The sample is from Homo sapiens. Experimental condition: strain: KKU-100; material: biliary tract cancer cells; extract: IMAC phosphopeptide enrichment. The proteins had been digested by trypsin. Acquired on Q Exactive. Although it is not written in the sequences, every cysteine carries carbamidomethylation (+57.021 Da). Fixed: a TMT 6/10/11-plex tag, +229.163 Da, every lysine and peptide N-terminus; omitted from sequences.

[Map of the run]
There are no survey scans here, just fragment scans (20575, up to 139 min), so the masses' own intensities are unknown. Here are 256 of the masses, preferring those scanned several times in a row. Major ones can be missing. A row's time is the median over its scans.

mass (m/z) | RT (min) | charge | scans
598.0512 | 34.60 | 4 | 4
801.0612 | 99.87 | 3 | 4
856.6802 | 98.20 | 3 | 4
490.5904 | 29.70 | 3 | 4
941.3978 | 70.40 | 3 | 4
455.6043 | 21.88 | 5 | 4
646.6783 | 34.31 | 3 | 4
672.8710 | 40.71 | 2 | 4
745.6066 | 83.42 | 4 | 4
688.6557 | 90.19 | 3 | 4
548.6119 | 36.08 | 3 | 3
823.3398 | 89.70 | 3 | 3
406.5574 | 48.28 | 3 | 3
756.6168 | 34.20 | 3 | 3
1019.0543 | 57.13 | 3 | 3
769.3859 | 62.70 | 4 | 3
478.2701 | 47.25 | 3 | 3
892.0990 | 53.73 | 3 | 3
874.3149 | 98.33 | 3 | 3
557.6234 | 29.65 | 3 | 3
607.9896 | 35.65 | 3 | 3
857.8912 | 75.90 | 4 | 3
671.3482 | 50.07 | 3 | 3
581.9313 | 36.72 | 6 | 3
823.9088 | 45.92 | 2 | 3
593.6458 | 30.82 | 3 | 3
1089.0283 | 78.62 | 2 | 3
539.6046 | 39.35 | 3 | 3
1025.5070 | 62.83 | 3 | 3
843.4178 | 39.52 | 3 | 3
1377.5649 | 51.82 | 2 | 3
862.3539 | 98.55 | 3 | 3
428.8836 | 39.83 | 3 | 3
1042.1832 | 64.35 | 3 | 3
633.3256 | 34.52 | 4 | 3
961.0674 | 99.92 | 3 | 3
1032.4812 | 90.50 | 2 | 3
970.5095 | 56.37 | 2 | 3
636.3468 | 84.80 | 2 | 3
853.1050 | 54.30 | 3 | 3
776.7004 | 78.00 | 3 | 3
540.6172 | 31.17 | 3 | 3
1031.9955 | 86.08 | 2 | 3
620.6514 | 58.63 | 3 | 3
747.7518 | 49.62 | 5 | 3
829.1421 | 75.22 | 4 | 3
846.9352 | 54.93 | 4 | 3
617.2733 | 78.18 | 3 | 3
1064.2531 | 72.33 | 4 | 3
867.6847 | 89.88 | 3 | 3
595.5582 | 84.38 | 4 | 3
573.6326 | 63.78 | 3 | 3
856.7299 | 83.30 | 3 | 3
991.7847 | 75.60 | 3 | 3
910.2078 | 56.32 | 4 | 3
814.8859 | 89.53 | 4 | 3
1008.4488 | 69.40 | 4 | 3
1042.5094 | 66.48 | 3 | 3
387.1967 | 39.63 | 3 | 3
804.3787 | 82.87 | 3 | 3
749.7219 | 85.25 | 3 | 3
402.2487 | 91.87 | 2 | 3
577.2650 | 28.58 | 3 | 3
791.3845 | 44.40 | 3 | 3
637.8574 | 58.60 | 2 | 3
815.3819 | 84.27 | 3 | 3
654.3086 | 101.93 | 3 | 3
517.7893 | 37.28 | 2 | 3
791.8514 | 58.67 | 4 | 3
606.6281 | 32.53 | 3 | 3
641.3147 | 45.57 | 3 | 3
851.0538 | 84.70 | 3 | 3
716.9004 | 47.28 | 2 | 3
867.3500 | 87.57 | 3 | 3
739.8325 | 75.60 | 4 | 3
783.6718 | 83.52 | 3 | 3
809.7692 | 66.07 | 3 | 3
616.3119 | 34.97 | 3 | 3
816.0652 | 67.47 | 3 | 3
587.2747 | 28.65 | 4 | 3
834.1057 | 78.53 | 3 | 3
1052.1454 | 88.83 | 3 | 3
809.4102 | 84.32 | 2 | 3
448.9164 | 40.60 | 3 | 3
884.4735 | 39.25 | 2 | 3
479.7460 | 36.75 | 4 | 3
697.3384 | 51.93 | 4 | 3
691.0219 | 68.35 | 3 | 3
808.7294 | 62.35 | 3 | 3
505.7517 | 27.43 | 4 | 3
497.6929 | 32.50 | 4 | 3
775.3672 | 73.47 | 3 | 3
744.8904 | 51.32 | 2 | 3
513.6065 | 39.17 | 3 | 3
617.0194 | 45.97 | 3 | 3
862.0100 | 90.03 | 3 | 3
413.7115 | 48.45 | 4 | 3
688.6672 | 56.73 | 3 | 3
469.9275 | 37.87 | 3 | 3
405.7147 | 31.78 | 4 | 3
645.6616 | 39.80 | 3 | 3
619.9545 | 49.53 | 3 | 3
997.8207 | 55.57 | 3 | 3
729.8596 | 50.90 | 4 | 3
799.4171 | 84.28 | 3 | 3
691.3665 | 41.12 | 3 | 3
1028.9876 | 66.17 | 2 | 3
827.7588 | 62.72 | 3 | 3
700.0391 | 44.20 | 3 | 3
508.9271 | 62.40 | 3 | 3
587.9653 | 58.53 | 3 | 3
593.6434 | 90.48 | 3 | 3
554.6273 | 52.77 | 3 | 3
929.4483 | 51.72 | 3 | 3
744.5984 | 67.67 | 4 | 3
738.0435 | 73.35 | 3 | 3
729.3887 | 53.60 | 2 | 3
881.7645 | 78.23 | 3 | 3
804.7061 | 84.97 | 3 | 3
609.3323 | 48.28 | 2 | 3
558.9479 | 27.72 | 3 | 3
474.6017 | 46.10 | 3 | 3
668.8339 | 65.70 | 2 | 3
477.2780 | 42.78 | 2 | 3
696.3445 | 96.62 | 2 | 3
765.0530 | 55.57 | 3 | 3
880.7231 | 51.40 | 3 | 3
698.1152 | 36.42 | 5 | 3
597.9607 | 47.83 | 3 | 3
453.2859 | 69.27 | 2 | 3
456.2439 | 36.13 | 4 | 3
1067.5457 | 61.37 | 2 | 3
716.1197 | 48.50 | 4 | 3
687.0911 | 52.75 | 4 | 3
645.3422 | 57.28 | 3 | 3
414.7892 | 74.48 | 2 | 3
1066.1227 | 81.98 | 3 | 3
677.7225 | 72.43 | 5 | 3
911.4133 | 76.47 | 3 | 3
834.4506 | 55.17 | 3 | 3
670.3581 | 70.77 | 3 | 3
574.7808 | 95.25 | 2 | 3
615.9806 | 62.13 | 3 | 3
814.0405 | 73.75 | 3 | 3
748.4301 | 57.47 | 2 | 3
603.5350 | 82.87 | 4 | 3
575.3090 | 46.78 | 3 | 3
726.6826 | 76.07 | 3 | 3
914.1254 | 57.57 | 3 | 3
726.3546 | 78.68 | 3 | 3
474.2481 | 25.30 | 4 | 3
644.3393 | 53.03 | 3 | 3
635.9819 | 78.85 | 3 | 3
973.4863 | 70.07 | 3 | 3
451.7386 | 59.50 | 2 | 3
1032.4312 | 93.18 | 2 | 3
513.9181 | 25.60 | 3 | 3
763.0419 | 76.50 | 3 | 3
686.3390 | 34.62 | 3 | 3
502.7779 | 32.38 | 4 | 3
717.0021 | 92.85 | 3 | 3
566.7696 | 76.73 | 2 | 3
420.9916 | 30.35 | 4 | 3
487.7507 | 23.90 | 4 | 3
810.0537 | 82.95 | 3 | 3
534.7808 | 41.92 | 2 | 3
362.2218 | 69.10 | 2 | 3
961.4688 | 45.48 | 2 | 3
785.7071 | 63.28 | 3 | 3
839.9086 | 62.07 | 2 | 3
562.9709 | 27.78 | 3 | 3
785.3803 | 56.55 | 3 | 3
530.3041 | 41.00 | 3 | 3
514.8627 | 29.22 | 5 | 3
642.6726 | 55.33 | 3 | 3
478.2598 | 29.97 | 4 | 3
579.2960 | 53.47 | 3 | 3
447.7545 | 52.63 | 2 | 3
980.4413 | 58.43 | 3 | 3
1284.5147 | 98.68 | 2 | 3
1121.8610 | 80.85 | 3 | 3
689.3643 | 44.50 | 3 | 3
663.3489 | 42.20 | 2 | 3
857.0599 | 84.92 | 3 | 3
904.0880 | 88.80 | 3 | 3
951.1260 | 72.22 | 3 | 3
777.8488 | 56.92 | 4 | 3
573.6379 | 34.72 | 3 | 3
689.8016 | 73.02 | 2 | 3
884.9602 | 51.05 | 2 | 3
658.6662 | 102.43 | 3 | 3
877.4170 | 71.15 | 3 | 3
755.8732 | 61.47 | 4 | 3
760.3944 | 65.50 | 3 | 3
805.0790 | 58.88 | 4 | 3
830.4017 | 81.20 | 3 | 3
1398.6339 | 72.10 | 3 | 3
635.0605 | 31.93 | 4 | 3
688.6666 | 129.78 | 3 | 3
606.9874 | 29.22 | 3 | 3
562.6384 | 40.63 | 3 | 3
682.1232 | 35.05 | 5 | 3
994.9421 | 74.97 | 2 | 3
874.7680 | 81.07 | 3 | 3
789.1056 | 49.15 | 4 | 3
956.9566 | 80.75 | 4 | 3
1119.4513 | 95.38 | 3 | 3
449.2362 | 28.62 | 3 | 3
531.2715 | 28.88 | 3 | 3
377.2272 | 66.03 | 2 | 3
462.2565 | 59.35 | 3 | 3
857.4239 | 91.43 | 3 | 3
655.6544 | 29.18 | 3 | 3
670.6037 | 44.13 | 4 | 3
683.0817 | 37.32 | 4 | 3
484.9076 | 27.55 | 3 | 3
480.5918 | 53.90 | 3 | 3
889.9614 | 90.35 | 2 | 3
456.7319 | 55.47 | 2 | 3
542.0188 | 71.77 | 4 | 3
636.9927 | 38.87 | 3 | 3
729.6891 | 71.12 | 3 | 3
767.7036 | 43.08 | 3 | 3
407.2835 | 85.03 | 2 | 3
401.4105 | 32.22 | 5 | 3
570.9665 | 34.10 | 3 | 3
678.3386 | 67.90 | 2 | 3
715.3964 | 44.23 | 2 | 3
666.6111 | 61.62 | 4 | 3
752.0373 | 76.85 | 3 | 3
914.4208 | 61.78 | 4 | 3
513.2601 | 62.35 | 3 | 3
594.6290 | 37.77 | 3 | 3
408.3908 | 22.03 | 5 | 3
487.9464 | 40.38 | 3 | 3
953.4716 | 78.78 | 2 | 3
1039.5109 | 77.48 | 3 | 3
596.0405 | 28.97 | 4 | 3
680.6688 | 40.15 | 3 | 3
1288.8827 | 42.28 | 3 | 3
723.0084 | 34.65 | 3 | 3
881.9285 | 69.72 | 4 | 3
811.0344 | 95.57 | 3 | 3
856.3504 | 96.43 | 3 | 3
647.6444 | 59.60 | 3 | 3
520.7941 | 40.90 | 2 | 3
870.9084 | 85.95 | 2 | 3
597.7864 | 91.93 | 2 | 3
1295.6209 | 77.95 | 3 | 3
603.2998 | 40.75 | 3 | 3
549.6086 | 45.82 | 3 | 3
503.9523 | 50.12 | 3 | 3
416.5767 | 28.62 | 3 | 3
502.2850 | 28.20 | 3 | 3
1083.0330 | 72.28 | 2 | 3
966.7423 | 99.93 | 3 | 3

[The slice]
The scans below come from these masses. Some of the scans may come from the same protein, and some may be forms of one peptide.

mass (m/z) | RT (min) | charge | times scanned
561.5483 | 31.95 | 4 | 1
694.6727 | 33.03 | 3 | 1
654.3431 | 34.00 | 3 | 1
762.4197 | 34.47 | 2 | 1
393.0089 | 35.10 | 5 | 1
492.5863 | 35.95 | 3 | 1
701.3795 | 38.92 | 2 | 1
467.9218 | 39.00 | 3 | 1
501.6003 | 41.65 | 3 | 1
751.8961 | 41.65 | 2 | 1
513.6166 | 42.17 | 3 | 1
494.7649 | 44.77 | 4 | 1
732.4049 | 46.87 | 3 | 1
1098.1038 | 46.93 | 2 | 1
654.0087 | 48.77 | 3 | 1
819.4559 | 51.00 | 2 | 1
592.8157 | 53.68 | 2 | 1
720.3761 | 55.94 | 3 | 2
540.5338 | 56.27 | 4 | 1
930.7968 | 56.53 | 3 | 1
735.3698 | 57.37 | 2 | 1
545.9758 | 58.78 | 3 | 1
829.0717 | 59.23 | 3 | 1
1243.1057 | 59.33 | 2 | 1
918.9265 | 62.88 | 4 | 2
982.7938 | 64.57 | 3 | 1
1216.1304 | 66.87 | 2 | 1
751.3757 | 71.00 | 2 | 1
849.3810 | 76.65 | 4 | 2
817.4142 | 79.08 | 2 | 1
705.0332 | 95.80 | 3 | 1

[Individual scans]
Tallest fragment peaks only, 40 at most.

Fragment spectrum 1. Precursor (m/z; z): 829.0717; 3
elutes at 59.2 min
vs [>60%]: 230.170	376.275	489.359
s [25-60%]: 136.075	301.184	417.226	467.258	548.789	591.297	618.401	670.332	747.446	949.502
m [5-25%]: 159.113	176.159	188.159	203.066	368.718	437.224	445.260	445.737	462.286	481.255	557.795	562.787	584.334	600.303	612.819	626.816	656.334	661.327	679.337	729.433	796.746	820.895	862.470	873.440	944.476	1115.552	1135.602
Candidate peptides:
* SQRYS(ph)GAYGASVSDEELK - confident, 99%
Labelled peaks: {"imm. Y": 136.075, "int. SD": 203.066, "cleaved tag": 230.170, "b3(2+)": 301.184, "y1": 376.275, "b5-98(2+)": 417.226, "b2": 445.260, "b6-98(2+)": 445.737, "b7-98(2+)": 481.255, "y2": 489.359, "b8-98(2+)": 562.787, "b3-17": 584.334, "b9-98(2+)": 591.297, "y3": 618.401, "b10-98(2+)": 626.816, "b11-98(2+)": 670.332, "y4-18": 729.433, "y4": 747.446, "b14-98(2+)": 820.895, "y5": 862.470, "y6": 949.502, "y8": 1135.602}

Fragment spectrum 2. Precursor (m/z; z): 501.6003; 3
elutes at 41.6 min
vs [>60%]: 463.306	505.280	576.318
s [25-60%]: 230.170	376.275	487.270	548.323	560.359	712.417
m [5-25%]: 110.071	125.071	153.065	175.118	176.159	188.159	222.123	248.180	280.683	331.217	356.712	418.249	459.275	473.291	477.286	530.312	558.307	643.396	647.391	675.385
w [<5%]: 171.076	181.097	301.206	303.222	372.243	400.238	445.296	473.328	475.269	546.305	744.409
Candidate peptides:
* TSSAVST(ph)PSK - likely, 80%
* TSSAVS(ph)TPSK - unlikely, 20%
Labelled peaks under the best match: {"cleaved tag": 230.170, "y3(2+)": 280.683, "a1": 303.222, "b1": 331.217, "y1": 376.275, "b2-18": 400.238, "b2": 418.249, "y2-18": 445.296, "y2": 463.306, "a3": 477.286, "b3-18": 487.270, "b3": 505.280, "a4": 548.323, "b4-18": 558.307, "y3": 560.359, "b4": 576.318, "y4-98": 643.396, "a5": 647.391, "b5": 675.385, "b6-18": 744.409}

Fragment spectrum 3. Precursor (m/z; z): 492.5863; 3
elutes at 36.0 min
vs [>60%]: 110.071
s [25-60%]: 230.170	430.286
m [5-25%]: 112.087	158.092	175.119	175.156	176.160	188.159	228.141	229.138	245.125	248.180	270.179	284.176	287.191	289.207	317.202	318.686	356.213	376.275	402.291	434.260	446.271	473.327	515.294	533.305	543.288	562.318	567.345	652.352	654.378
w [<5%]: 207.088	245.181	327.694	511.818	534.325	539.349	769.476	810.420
Candidate peptides:
* SLHSAHS(ph)LASR at M+1 - probable, 90%
Labelled peaks: {"imm. H": 110.071, "imm. R-17": 112.087, "y1-17": 158.092, "y1": 175.119, "cleaved tag": 230.170, "y2-17": 245.125, "b3(2+)": 284.176, "a1": 289.207, "b1": 317.202, "b4-18(2+)": 318.686, "b4(2+)": 327.694, "a2": 402.291, "b2": 430.286, "y4": 446.271, "y5-98": 515.294, "a3": 539.349, "b3": 567.345, "y6-98": 652.352, "b4": 654.378, "y8-98": 810.420}

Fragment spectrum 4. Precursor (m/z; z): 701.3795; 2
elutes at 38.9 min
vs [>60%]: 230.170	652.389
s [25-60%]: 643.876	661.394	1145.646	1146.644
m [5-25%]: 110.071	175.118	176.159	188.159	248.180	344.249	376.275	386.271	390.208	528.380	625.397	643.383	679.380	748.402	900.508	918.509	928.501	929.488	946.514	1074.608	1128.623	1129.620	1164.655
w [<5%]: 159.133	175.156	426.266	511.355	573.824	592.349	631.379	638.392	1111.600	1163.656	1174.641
Candidate peptides:
* RGLS(ph)SSEK - probable, 95%
Labelled peaks: {"cleaved tag": 230.170, "y1": 376.275, "b1": 386.271, "b2-17": 426.266, "a3": 528.380, "y3": 592.349, "b4-98": 625.397, "precursor-98(2+)": 652.389, "y4": 679.380, "y5-98": 748.402, "y7-98": 918.509, "b7-98": 928.501}

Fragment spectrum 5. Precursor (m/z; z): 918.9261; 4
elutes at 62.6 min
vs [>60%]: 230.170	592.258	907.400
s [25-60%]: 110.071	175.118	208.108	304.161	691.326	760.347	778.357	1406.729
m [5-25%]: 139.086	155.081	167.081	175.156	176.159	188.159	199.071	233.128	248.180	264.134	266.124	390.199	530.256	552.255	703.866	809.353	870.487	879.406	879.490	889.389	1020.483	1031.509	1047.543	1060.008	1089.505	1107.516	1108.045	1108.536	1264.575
Candidate peptides:
* CSDVSELSSS(ph)PPGPYHQEPYVCKPEER - probable, 85%
* CSDVSELSS(ph)SPPGPYHQEPYVCKPEER - unlikely, 10%
Labelled peaks under the best match: {"imm. H": 110.071, "int. PG": 155.081, "y1": 175.118, "cleaved tag": 230.170, "int. HQ": 266.124, "y2": 304.161, "b1": 390.199, "y4": 530.256, "int. PGPYH": 552.255, "b3": 592.258, "b4": 691.326, "y9(2+)": 703.866, "b5-18": 760.347, "b5": 778.357, "y5-17": 870.487, "a6": 879.406, "b6-18": 889.389, "b6": 907.400, "b7": 1020.483, "y6": 1047.543, "b8-18": 1089.505, "b8": 1107.516, "y16(2+)": 1108.045, "b21-98(2+)": 1264.575, "y9": 1406.729}

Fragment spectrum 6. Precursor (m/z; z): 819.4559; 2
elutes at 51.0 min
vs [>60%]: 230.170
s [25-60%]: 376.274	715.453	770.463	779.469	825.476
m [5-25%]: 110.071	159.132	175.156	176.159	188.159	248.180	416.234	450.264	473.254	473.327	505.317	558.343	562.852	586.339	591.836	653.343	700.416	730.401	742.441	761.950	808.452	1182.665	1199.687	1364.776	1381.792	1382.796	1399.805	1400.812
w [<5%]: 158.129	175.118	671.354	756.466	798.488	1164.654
Candidate peptides:
* GEGIRT(ph)PLEK - confident, 99%
Labelled peaks: {"cleaved tag": 230.170, "y1": 376.274, "b2": 416.234, "b3": 473.254, "y2": 505.317, "a4": 558.343, "y8-98(2+)": 562.852, "b4": 586.339, "y4": 715.453, "b5": 742.441, "precursor-98(2+)": 770.463, "y5-98": 798.488, "b6-98": 825.476, "b9-98": 1164.654}

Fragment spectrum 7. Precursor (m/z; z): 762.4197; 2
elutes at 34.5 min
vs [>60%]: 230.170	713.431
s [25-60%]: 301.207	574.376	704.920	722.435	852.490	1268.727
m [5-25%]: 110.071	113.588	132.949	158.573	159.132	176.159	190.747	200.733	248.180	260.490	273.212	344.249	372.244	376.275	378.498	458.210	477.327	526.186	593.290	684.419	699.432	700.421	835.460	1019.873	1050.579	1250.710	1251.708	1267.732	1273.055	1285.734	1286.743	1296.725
Candidate peptides:
* AAPTRGS(ph)PTK - probable, 90%
* AAPT(ph)RGSPTK - unlikely, 5%
Labelled peaks under the best match: {"cleaved tag": 230.170, "a1": 273.212, "b1": 301.207, "a2": 344.249, "b2": 372.244, "y1": 376.275, "y2": 477.327, "y3": 574.376, "y5-98": 700.421, "precursor-98(2+)": 713.431, "b7-98": 852.490, "b9-98": 1050.579}

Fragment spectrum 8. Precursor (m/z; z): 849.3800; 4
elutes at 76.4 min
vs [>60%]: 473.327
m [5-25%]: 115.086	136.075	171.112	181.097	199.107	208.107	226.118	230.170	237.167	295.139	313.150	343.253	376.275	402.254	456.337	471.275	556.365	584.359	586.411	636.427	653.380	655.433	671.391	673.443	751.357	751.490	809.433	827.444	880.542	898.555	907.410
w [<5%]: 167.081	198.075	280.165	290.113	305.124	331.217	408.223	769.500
Candidate peptides: no peptide assigned

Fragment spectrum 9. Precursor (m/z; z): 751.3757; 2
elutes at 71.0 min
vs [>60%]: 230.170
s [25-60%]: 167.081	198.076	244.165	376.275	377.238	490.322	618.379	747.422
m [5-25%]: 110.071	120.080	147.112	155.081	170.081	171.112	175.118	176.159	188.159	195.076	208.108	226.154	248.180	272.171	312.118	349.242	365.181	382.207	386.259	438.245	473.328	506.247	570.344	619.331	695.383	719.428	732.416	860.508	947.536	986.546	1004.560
Candidate peptides:
* FS(ph)PNEQNK - confident, 99%
Labelled peaks: {"imm. F": 120.080, "cleaved tag": 230.170, "a1": 349.242, "y1": 376.275, "b1": 377.238, "y2": 490.322, "y3": 618.379, "y4": 747.422}

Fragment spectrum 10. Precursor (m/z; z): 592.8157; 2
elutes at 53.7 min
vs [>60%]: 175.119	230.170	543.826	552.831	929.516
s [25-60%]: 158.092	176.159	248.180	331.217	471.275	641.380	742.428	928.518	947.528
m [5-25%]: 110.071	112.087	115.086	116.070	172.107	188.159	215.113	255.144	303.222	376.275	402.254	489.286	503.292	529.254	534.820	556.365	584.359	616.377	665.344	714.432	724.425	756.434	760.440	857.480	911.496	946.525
Candidate peptides:
* TAS(ph)IGTLGR - confident, 99%
Labelled peaks: {"imm. R-17": 112.087, "y1-17": 158.092, "y1": 175.119, "y2-17": 215.113, "cleaved tag": 230.170, "a1": 303.222, "b1": 331.217, "b2": 402.254, "b3-98": 471.275, "y5": 503.292, "precursor-98(2+)": 543.826, "b4-98": 584.359, "y6": 616.377, "b5-98": 641.380, "b6-98": 742.428, "y8-98": 756.434}

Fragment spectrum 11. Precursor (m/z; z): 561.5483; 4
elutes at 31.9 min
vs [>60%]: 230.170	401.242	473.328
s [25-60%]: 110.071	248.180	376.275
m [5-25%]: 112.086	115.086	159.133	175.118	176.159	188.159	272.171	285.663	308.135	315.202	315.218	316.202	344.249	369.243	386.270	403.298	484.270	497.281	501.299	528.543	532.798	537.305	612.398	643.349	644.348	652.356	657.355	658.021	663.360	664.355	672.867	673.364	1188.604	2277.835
Candidate peptides:
* RDS(ph)SGGTKDGDRPK - probable, 85%
* RDSS(ph)GGTKDGDRPK - unlikely, 5%
* RDSSGGT(ph)KDGDRPK - unlikely, 5%
Labelled peaks under the best match: {"imm. R-17": 112.086, "cleaved tag": 230.170, "b3-98(2+)": 285.663, "y3(2+)": 315.218, "y1": 376.275, "b1": 386.270, "y5(2+)": 401.242, "y2": 473.328, "b2-17": 484.270, "b2": 501.299, "y3-17": 612.398, "b4-98": 657.355, "b9-98(2+)": 672.867, "b9-98(2+) 13C": 673.364}

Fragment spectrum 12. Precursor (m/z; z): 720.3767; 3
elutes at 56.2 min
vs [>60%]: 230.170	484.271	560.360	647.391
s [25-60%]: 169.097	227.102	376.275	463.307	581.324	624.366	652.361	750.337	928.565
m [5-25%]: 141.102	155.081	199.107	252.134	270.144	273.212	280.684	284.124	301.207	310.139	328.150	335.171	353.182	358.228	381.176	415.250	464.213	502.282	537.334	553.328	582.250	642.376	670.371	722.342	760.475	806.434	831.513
Candidate peptides:
* AGGS(ph)PAPGPETPAISPSK - probable, 95%
Labelled peaks: {"int. PA-28": 141.102, "int. PG": 155.081, "int. PA": 169.097, "int. TP": 199.107, "int. PE": 227.102, "cleaved tag": 230.170, "int. PGP": 252.134, "int. TPA": 270.144, "a1": 273.212, "y3(2+)": 280.684, "int. GPE": 284.124, "b1": 301.207, "int. PET-18": 310.139, "int. PET": 328.150, "b2": 358.228, "y1": 376.275, "int. PGPE": 381.176, "b3": 415.250, "y2": 463.307, "b4-98": 484.271, "y3": 560.360, "b5-98": 581.324, "b4": 582.250, "y4": 647.391, "b6-98": 652.361, "a6": 722.342, "b6": 750.337, "y5": 760.475, "b8-98": 806.434, "y6": 831.513, "y7": 928.565}

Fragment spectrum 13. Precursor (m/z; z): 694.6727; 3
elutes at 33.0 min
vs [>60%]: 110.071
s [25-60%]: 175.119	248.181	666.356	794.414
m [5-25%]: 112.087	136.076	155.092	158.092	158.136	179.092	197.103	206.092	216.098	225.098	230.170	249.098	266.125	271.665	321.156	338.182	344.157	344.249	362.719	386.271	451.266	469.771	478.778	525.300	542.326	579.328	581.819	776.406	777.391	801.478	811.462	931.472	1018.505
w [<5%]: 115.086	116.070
Candidate peptides:
* RSS(ph)LSSHSHQSQIYR - possible, 55%
* RS(ph)SLSSHSHQSQIYR - unlikely, 35%
Labelled peaks under the best match: {"imm. H": 110.071, "imm. R-17": 112.087, "imm. Y": 136.076, "y1-17": 158.092, "y1": 175.119, "int. SH-28": 197.103, "int. QS": 216.098, "int. SH": 225.098, "cleaved tag": 230.170, "int. HQ": 266.125, "b3-98(2+)": 271.665, "y2-17": 321.156, "y2": 338.182, "int. QSQ": 344.157, "b1": 386.271, "y3": 451.266, "b3-98": 542.326, "y4": 579.328, "y5": 666.356, "y6-18": 776.406, "y6-17": 777.391, "y6": 794.414, "y7": 931.472, "y8": 1018.505}

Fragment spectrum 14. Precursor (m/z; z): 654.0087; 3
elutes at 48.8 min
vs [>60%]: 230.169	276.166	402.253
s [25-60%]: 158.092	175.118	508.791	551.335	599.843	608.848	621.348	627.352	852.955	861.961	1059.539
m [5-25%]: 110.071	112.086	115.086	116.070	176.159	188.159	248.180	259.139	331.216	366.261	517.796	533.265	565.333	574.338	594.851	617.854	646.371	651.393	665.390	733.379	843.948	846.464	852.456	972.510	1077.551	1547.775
Candidate peptides:
* TKDSGS(ph)ISLQETR - probable, 90%
* TKDS(ph)GSISLQETR - unlikely, 5%
Labelled peaks under the best match: {"imm. R-17": 112.086, "y1-17": 158.092, "y1": 175.118, "cleaved tag": 230.169, "y2-17": 259.139, "y2": 276.166, "b1": 331.216, "b3(2+)": 402.253, "b6-98(2+)": 508.791, "y4": 533.265, "b7-98(2+)": 565.333, "b8-98(2+)": 608.848, "precursor-98(3+)": 621.348, "b9-98(2+)": 665.390, "y6": 733.379, "y7": 846.464, "y9-98": 972.510, "y10-98": 1059.539}

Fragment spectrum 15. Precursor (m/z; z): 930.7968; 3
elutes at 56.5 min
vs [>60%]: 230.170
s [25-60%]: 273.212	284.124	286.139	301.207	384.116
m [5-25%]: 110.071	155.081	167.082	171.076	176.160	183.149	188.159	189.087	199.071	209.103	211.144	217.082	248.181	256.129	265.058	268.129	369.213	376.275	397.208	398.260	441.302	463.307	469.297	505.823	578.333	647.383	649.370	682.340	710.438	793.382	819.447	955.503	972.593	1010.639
Candidate peptides:
* APAPSKPGESQESQGTPGELPS(ph)T - probable, 85%
* APAPSKPGESQESQGTPGELPST(ph) - unlikely, 5%
Labelled peaks under the best match: {"int. PG": 155.081, "int. LP-28": 183.149, "y2-98": 189.087, "int. ES-18": 199.071, "int. LP": 211.144, "int. ES": 217.082, "cleaved tag": 230.170, "int. APS": 256.129, "int. PS(ph)": 265.058, "a1": 273.212, "int. PGE": 284.124, "y3-98": 286.139, "b1": 301.207, "y3": 384.116, "int. PGEL": 397.208, "b2": 398.260, "a3": 441.302, "b3": 469.297, "b6(2+)": 505.823, "b9(2+)": 647.383, "y7-98": 682.340, "int. PAPSK": 710.438, "b12(2+)": 819.447, "b15(2+)": 955.503, "b6": 1010.639}

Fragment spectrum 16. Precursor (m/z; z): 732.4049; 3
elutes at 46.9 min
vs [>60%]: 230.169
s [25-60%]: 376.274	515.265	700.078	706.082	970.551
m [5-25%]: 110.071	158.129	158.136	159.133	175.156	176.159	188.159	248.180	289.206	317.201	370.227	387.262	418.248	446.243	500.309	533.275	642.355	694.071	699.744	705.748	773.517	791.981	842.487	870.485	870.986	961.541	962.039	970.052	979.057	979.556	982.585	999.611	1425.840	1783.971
Candidate peptides:
* SES(ph)PKEPEQLRK - confident, 99%
Labelled peaks: {"cleaved tag": 230.169, "a1": 289.206, "b1": 317.201, "y1": 376.274, "y4(2+)": 387.262, "a2": 418.248, "b2": 446.243, "y6(2+)": 500.309, "b3-98": 515.265, "precursor-98(3+)": 699.744, "precursor-98(3+) 13C": 700.078, "y4": 773.517, "y9(2+)": 791.981, "y6-17": 982.585, "y6": 999.611}

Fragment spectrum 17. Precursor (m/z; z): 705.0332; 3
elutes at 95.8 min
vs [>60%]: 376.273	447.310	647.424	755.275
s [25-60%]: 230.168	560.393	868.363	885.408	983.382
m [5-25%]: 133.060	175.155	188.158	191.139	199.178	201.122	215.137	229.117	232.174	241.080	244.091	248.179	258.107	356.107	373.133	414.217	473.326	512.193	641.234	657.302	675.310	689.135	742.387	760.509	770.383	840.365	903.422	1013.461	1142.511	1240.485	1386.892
Candidate peptides:
* S(ph)DENLDQELLSLAK - confident, 99%
Labelled peaks: {"int. LS": 201.122, "int. LD": 229.117, "cleaved tag": 230.168, "int. EN": 244.091, "int. QE": 258.107, "int. DQE": 373.133, "y1": 376.273, "b2-98": 414.217, "y2": 447.310, "b2": 512.193, "y3": 560.393, "b3": 641.234, "y4": 647.424, "b4-98": 657.302, "b4": 755.275, "y5": 760.509, "b5-98": 770.383, "a5": 840.365, "b5": 868.363, "b6-98": 885.408, "b6": 983.382, "b7-98": 1013.461, "b8-98": 1142.511, "b8": 1240.485}

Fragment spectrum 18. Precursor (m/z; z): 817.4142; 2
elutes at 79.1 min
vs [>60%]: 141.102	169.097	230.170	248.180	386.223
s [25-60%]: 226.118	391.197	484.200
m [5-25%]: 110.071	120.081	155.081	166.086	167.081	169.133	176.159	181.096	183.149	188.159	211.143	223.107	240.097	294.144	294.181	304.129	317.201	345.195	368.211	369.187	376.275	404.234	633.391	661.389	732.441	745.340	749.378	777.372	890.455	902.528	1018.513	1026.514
Candidate peptides:
* SS(ph)PPVLQGPAPAGF - confident, 98%
Labelled peaks: {"imm. F": 120.081, "y1": 166.086, "y2": 223.107, "int. GPA": 226.118, "cleaved tag": 230.170, "y3": 294.144, "int. PPV": 294.181, "b1": 317.201, "b2-98": 386.223, "y4": 391.197, "b2": 484.200, "a5": 749.378, "b5": 777.372, "b6": 890.455, "b7": 1018.513}

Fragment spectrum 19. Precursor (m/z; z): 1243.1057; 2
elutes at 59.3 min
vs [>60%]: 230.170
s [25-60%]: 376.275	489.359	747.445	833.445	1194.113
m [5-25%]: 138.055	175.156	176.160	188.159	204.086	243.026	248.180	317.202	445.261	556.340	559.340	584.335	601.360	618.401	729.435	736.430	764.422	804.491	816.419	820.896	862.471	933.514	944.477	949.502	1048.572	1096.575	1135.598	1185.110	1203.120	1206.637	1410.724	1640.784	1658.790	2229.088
Same neutral mass as scan 1, in a different charge state and at about the same time. The peaks in common include scan 1's b2, y1, y2, y3, y4, y5, y6 and y8.
Candidate peptides:
* SQRYS(ph)GAYGASVSDEELK - confident, 99%
Labelled peaks: {"cleaved tag": 230.170, "b1": 317.202, "y1": 376.275, "b2": 445.261, "y2": 489.359, "b3-17": 584.335, "b3": 601.360, "y3": 618.401, "y4-18": 729.435, "a4": 736.430, "y4": 747.445, "b4": 764.422, "b14-98(2+)": 820.896, "b5-98": 833.445, "y5": 862.471, "y6": 949.502, "y7": 1048.572, "y8": 1135.598, "precursor-98(2+)": 1194.113, "y9": 1206.637, "b14-98": 1640.784}

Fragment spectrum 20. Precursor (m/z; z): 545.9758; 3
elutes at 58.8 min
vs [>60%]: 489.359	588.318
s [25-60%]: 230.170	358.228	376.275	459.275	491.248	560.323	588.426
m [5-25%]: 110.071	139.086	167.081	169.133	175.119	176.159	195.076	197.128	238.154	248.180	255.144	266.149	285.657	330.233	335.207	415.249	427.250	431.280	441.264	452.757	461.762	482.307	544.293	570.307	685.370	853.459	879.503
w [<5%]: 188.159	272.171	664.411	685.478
Candidate peptides:
* QTEPVS(ph)PVLK - confident, 99%
Labelled peaks: {"int. PV-28": 169.133, "int. PV": 197.128, "cleaved tag": 230.170, "a1": 330.233, "b1": 358.228, "y1": 376.275, "a2": 431.280, "b2-18": 441.264, "b2": 459.275, "y2": 489.359, "a3": 560.323, "b3-18": 570.307, "b3": 588.318, "y3": 588.426, "b4": 685.370, "y4": 685.478, "b6-98": 853.459}

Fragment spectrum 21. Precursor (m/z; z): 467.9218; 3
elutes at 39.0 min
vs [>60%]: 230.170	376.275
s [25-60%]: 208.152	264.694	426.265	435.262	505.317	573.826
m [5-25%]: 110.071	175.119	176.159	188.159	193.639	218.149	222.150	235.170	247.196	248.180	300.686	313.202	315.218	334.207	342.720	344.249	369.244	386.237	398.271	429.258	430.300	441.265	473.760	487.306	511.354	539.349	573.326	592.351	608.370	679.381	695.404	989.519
Same neutral mass as scan 4, in a different charge state and at about the same time. The peaks in common include that scan's y1, y3 and y4.
Candidate peptides:
* RGLS(ph)SSEK - confident, 98%
Labelled peaks: {"b1(2+)": 193.639, "b2(2+)": 222.150, "cleaved tag": 230.170, "b4-98(2+)": 313.202, "y1": 376.275, "b2-17": 426.265, "precursor-98(3+)": 435.262, "y2-18": 487.306, "y2": 505.317, "b3-17": 539.349, "y3": 592.351, "y4": 679.381}

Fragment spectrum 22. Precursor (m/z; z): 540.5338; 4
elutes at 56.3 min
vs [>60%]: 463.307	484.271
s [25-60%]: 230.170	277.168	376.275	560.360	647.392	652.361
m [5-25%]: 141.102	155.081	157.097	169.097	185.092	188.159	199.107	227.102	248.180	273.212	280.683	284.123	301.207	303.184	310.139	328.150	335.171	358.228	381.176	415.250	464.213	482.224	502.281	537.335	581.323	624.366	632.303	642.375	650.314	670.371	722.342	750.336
The same neutral mass as scan 12, at another charge and at about the same time. Recurring here: that scan's b2, b3, b6, y1, y2, y3, y3(2+) and y4.
Candidate peptides:
* AGGS(ph)PAPGPETPAISPSK - possible, 50%
* AGGSPAPGPET(ph)PAISPSK - possible, 45%
Labelled peaks under the best match: {"int. PA-28": 141.102, "int. PG": 155.081, "int. SP-28": 157.097, "int. PA": 169.097, "int. SP": 185.092, "int. TP": 199.107, "int. PE": 227.102, "cleaved tag": 230.170, "a1": 273.212, "y3(2+)": 280.683, "int. GPE": 284.123, "b1": 301.207, "int. PET-18": 310.139, "int. PET": 328.150, "b2": 358.228, "y1": 376.275, "int. PGPE": 381.176, "b3": 415.250, "y2": 463.307, "int. PGPET": 482.224, "b4-98": 484.271, "y3": 560.360, "b5-98": 581.323, "y4": 647.392, "b6-98": 652.361, "a6": 722.342, "b6": 750.336}

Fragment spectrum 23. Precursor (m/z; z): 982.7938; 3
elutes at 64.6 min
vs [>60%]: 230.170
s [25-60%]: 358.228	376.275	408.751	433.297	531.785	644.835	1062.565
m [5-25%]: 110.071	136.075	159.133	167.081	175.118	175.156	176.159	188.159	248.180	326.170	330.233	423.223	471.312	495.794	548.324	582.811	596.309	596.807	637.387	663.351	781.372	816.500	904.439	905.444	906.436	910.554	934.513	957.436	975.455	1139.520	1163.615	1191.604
Candidate peptides:
* KNDMDEPPPLDYGS(ph)GEDDGK - probable, 85%
* other - unlikely, 15%
Labelled peaks: {"imm. Y": 136.075, "cleaved tag": 230.170, "int. PLD": 326.170, "y1": 376.275, "b3(2+)": 408.751, "int. PPLD": 423.223, "y2": 433.297, "b5(2+)": 531.785, "y3": 548.324, "b6(2+)": 596.309, "b6(2+) 13C": 596.807, "b7(2+)": 644.835, "y4": 663.351, "b3": 816.500, "y8-98": 975.455, "b5": 1062.565, "a6": 1163.615, "b6": 1191.604}

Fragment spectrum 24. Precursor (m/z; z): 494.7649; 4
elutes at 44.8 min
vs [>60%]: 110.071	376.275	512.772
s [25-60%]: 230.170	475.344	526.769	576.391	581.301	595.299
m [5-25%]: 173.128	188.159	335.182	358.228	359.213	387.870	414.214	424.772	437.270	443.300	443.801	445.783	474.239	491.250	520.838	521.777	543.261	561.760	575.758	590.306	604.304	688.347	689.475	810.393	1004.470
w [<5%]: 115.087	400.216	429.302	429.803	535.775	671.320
Candidate peptides:
* EDS(ph)QRPGAHLTVK - confident, 99%
Labelled peaks: {"imm. H": 110.071, "cleaved tag": 230.170, "b1": 359.213, "y1": 376.275, "b5-98(2+)": 414.214, "b2": 474.239, "y2": 475.344, "b7-98(2+)": 491.250, "b8-98(2+)": 526.769, "b3-98": 543.261, "b8(2+)": 575.758, "y3": 576.391, "b9-98(2+)": 595.299, "b4-98": 671.320, "y4": 689.475}

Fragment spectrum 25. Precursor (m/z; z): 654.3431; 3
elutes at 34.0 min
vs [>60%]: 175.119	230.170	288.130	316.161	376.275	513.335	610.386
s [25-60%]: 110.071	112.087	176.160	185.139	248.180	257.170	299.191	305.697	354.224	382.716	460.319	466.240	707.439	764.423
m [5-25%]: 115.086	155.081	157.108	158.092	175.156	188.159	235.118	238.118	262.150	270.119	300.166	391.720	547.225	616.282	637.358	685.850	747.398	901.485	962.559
Candidate peptides:
* S(ph)PRPDHPGTPPHK - confident, 99%
Labelled peaks: {"imm. H": 110.071, "imm. R-17": 112.087, "cleaved tag": 230.170, "y2(2+)": 257.170, "y3(2+)": 305.697, "y4(2+)": 354.224, "y1": 376.275, "b5-98(2+)": 382.716, "int. PRPD": 466.240, "y2": 513.335, "y3": 610.386, "y4": 707.439, "b5-98": 764.423, "b6-98": 901.485, "y7": 962.559}

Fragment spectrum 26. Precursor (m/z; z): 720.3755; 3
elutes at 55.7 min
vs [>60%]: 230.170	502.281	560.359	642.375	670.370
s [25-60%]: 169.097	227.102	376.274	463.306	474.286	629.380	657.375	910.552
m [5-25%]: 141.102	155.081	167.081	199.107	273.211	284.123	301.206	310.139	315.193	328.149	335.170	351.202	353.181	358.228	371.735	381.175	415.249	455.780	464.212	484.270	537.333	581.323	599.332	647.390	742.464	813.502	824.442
The same precursor as scan 12. A modification may sit on another residue here, which would move the fragments between the two sites. The peaks in common include that scan's b1, b2, b3, y1, y2 and y3.
Candidate peptides:
* AGGSPAPGPETPAIS(ph)PSK - confident, 99%
Labelled peaks: {"int. PA-28": 141.102, "int. PG": 155.081, "int. PA": 169.097, "int. TP": 199.107, "int. PE": 227.102, "cleaved tag": 230.170, "a1": 273.211, "int. GPE": 284.123, "b1": 301.206, "int. PET-18": 310.139, "y4-98(2+)": 315.193, "int. PET": 328.149, "int. SPAP": 353.181, "b2": 358.228, "y5-98(2+)": 371.735, "y1": 376.274, "int. PGPE": 381.175, "b3": 415.249, "y7-98(2+)": 455.780, "y2": 463.306, "a4": 474.286, "b4-18": 484.270, "b4": 502.281, "y3": 560.359, "b5-18": 581.323, "b5": 599.332, "y4-98": 629.380, "a6": 642.375, "b6": 670.370, "y5-98": 742.464, "y6-98": 813.502, "b8": 824.442, "y7-98": 910.552}

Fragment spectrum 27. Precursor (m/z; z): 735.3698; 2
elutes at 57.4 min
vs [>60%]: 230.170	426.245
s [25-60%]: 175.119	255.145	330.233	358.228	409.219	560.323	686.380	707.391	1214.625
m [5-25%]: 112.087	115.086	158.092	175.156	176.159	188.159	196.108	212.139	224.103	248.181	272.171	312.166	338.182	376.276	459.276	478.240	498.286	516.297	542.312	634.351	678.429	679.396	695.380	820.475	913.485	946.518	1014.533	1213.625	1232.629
Candidate peptides:
* QTTFLGS(ph)PGPR - confident, 99%
Labelled peaks: {"imm. R-17": 112.087, "y1-17": 158.092, "y1": 175.119, "cleaved tag": 230.170, "y2-17": 255.145, "y2": 272.171, "y3-17": 312.166, "a1": 330.233, "b1": 358.228, "y4-17": 409.219, "y4": 426.245, "b2": 459.276, "b3-18": 542.312, "b3": 560.323, "a4": 679.396, "precursor-98(2+)": 686.380, "b4": 707.391, "b5": 820.475, "y9-98": 913.485, "b7-98": 946.518, "y10-98": 1014.533}

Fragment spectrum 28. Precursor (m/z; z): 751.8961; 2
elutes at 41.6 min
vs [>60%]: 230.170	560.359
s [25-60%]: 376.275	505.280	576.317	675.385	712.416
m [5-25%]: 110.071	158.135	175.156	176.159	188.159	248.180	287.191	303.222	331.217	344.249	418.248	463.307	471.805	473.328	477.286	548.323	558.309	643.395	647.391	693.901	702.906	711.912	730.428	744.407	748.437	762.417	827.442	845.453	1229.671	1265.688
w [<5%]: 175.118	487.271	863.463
Candidate peptides:
* TSSAVST(ph)PSK - confident, 98%
Labelled peaks: {"cleaved tag": 230.170, "a1": 303.222, "b1": 331.217, "y1": 376.275, "b2": 418.248, "y2": 463.307, "a3": 477.286, "b3-18": 487.271, "b3": 505.280, "a4": 548.323, "b4-18": 558.309, "y3": 560.359, "b4": 576.317, "y4-98": 643.395, "a5": 647.391, "b5": 675.385, "precursor-98(2+)": 702.906, "y5-98": 730.428, "b6-18": 744.407, "b6": 762.417, "b7-98": 845.453}

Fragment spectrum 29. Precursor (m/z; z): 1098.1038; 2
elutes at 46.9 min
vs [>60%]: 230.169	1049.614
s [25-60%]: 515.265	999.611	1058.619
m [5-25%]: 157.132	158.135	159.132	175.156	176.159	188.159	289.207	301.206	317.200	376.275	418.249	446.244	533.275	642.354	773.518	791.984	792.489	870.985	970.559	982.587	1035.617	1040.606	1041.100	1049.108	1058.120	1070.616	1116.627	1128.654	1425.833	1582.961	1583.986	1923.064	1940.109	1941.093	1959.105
The same neutral mass as scan 16, in a different charge state and at about the same time. Recurring here: scan 16's b1, b2, y1, y4, y6 and y9(2+).
Candidate peptides:
* SES(ph)PKEPEQLRK - confident, 99%
Labelled peaks: {"cleaved tag": 230.169, "a1": 289.207, "b1": 317.200, "y1": 376.275, "a2": 418.249, "b2": 446.244, "b3-98": 515.265, "y4": 773.518, "y9(2+)": 791.984, "y9(2+) 13C": 792.489, "y6-17": 982.587, "y6": 999.611, "precursor-98(2+)": 1049.108, "y7": 1128.654, "y9": 1582.961}

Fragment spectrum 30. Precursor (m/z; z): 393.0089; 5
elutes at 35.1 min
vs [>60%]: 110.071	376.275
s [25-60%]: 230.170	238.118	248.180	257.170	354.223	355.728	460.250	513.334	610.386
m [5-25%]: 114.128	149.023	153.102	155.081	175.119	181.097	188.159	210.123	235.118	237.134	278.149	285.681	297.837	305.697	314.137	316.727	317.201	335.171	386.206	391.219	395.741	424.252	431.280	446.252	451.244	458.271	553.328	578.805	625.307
The same neutral mass as scan 25, at another charge. A modification may sit on another residue here, which would move the fragments between the two sites. The peaks in common include that scan's y1, y2, y2(2+), y3, y3(2+) and y4(2+).
Candidate peptides:
* SPRPDHPGT(ph)PPHK - confident, 99%
Labelled peaks: {"imm. H": 110.071, "int. PG": 155.081, "cleaved tag": 230.170, "int. HP": 235.118, "y2(2+)": 257.170, "b3(2+)": 285.681, "y3(2+)": 305.697, "b1": 317.201, "y4(2+)": 354.223, "y1": 376.275, "y5-98(2+)": 395.741, "y6-98(2+)": 424.252, "b6-18(2+)": 451.244, "b6(2+)": 460.250, "y2": 513.334, "b3-17": 553.328, "b9-98(2+)": 578.805, "y3": 610.386}

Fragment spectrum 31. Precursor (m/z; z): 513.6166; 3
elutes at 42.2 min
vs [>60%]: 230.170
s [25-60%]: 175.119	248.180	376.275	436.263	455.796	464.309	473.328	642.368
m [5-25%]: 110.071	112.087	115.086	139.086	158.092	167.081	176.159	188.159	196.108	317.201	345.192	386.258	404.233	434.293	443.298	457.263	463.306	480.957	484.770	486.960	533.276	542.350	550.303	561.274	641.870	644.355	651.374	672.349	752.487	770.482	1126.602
Candidate peptides:
* SSERPLS(ph)PK - confident, 99%
Labelled peaks: {"imm. R-17": 112.087, "cleaved tag": 230.170, "b1": 317.201, "b4(2+)": 345.192, "y1": 376.275, "b2": 404.233, "y2": 473.328, "precursor-98(3+)": 480.957, "b7-98(2+)": 484.770, "b3": 533.276, "y3-98": 542.350, "b4-17": 672.349, "y5-98": 752.487}

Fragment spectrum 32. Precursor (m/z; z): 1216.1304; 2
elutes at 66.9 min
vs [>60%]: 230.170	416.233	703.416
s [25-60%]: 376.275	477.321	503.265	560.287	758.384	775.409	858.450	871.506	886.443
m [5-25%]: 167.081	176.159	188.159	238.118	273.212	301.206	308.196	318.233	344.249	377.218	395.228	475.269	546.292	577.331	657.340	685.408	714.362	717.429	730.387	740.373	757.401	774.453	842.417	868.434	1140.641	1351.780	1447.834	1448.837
Candidate peptides:
* ADSGPTQPPLSLS(ph)PAPETK - likely, 70%
* ADSGPTQPPLS(ph)LSPAPETK - unlikely, 30%
Labelled peaks under the best match: {"cleaved tag": 230.170, "a1": 273.212, "b1": 301.206, "int. PPL": 308.196, "y1": 376.275, "int. PPLS": 395.228, "b2": 416.233, "a3": 475.269, "y2": 477.321, "b3": 503.265, "b4": 560.287, "b5": 657.340, "y4-18": 685.408, "y4": 703.416, "a6": 730.387, "b6-18": 740.373, "b6": 758.384, "y5": 774.453, "a7": 858.450, "b7-18": 868.434, "y6": 871.506, "b7": 886.443, "y9-98": 1140.641, "y12-98": 1447.834, "y12-98 13C": 1448.837}

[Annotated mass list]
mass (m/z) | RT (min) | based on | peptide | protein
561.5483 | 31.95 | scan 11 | RDS(ph)SGGTKDGDRPK (site uncertain) | PRKAB1
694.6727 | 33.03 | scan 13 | RSS(ph)LSSHSHQSQIYR (site uncertain) | SEC16A
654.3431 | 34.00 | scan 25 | S(ph)PRPDHPGTPPHK | WEE1
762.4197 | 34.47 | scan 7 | AAPTRGS(ph)PTK (site uncertain) | ZZZ3
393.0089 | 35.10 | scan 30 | SPRPDHPGT(ph)PPHK | WEE1
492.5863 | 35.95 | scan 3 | SLHSAHS(ph)LASR at M+1 | SEC16A
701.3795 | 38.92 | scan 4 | RGLS(ph)SSEK | ZZZ3
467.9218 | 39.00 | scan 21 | RGLS(ph)SSEK | ZZZ3
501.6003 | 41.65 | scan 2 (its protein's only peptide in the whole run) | TSSAVST(ph)PSK (site uncertain) | RBM27 (rests on one peptide)
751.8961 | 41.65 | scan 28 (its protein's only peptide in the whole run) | TSSAVST(ph)PSK | RBM27 (rests on one peptide)
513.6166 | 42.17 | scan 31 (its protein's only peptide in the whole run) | SSERPLS(ph)PK | ARHGEF6 (rests on one peptide)
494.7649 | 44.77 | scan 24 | EDS(ph)QRPGAHLTVK | HNRNPA1 (or a close relative)
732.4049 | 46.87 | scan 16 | SES(ph)PKEPEQLRK | HNRNPA1 (or a close relative)
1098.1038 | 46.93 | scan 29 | SES(ph)PKEPEQLRK | HNRNPA1 (or a close relative)
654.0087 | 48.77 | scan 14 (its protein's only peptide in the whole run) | TKDSGS(ph)ISLQETR (site uncertain) | SLK (rests on one peptide)
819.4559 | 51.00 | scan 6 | GEGIRT(ph)PLEK | CHD3
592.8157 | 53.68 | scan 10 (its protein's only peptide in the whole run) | TAS(ph)IGTLGR | NEO1 (rests on one peptide)
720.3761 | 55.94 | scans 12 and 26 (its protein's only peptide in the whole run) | AGGSPAPGPETPAIS(ph)PSK | DUT (rests on one peptide)
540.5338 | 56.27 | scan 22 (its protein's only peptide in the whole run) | AGGS(ph)PAPGPETPAISPSK (site uncertain) | DUT (rests on one peptide)
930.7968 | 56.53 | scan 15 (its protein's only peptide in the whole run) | APAPSKPGESQESQGTPGELPS(ph)T (site uncertain) | GPR157 (rests on one peptide)
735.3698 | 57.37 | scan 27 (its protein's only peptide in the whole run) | QTTFLGS(ph)PGPR | OSBPL5 (rests on one peptide)
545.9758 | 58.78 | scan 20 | QTEPVS(ph)PVLK | ZZZ3
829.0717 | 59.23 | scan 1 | SQRYS(ph)GAYGASVSDEELK | CHCHD3
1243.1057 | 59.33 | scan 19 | SQRYS(ph)GAYGASVSDEELK | CHCHD3
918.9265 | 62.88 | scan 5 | CSDVSELSSS(ph)PPGPYHQEPYVCKPEER (site uncertain) | PRKAB1
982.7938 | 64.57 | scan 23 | KNDMDEPPPLDYGS(ph)GEDDGK | CHD3
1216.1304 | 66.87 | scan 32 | ADSGPTQPPLSLS(ph)PAPETK (site uncertain) | SEC16A
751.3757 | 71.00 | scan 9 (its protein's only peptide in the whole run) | FS(ph)PNEQNK | sspA of Staphylococcus aureus, a contaminant (rests on one peptide)
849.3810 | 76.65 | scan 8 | not assigned | -
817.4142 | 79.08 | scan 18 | SS(ph)PPVLQGPAPAGF | SEC16A
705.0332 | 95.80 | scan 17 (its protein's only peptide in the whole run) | S(ph)DENLDQELLSLAK | RTF1 (rests on one peptide)

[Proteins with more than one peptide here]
- Scans 3, 13, 18 and 32: 4 peptides of Protein transport protein Sec16A (SEC16A, O15027). These scans cover residues 73-86, 1356-1381 and 2071-2089 of its 2357 residues.
- Scans 4, 7, 20 and 21: 3 peptides of ZZ-type zinc finger-containing protein 3 (ZZZ3, Q8IYH5). These scans cover residues 86-93, 108-117 and 385-394 of its 903 residues.
- Scans 5 and 11: 2 peptides of 5'-AMP-activated protein kinase subunit beta-1 (PRKAB1, Q9Y478). These scans cover residues 22-35 and 173-199 of its 270 residues.
- Scans 6 and 23: 2 peptides of Chromodomain-helicase-DNA-binding protein 3 (CHD3, Q12873). These scans cover residues 584-603 and 1564-1573 of its 2000 residues.
- Scans 16, 24 and 29: 2 peptides of Heterogeneous nuclear ribonucleoprotein A1 (HNRNPA1, P09651). These scans cover residues 4-15 and 93-105 of its 372 residues. Each could also come from a close relative.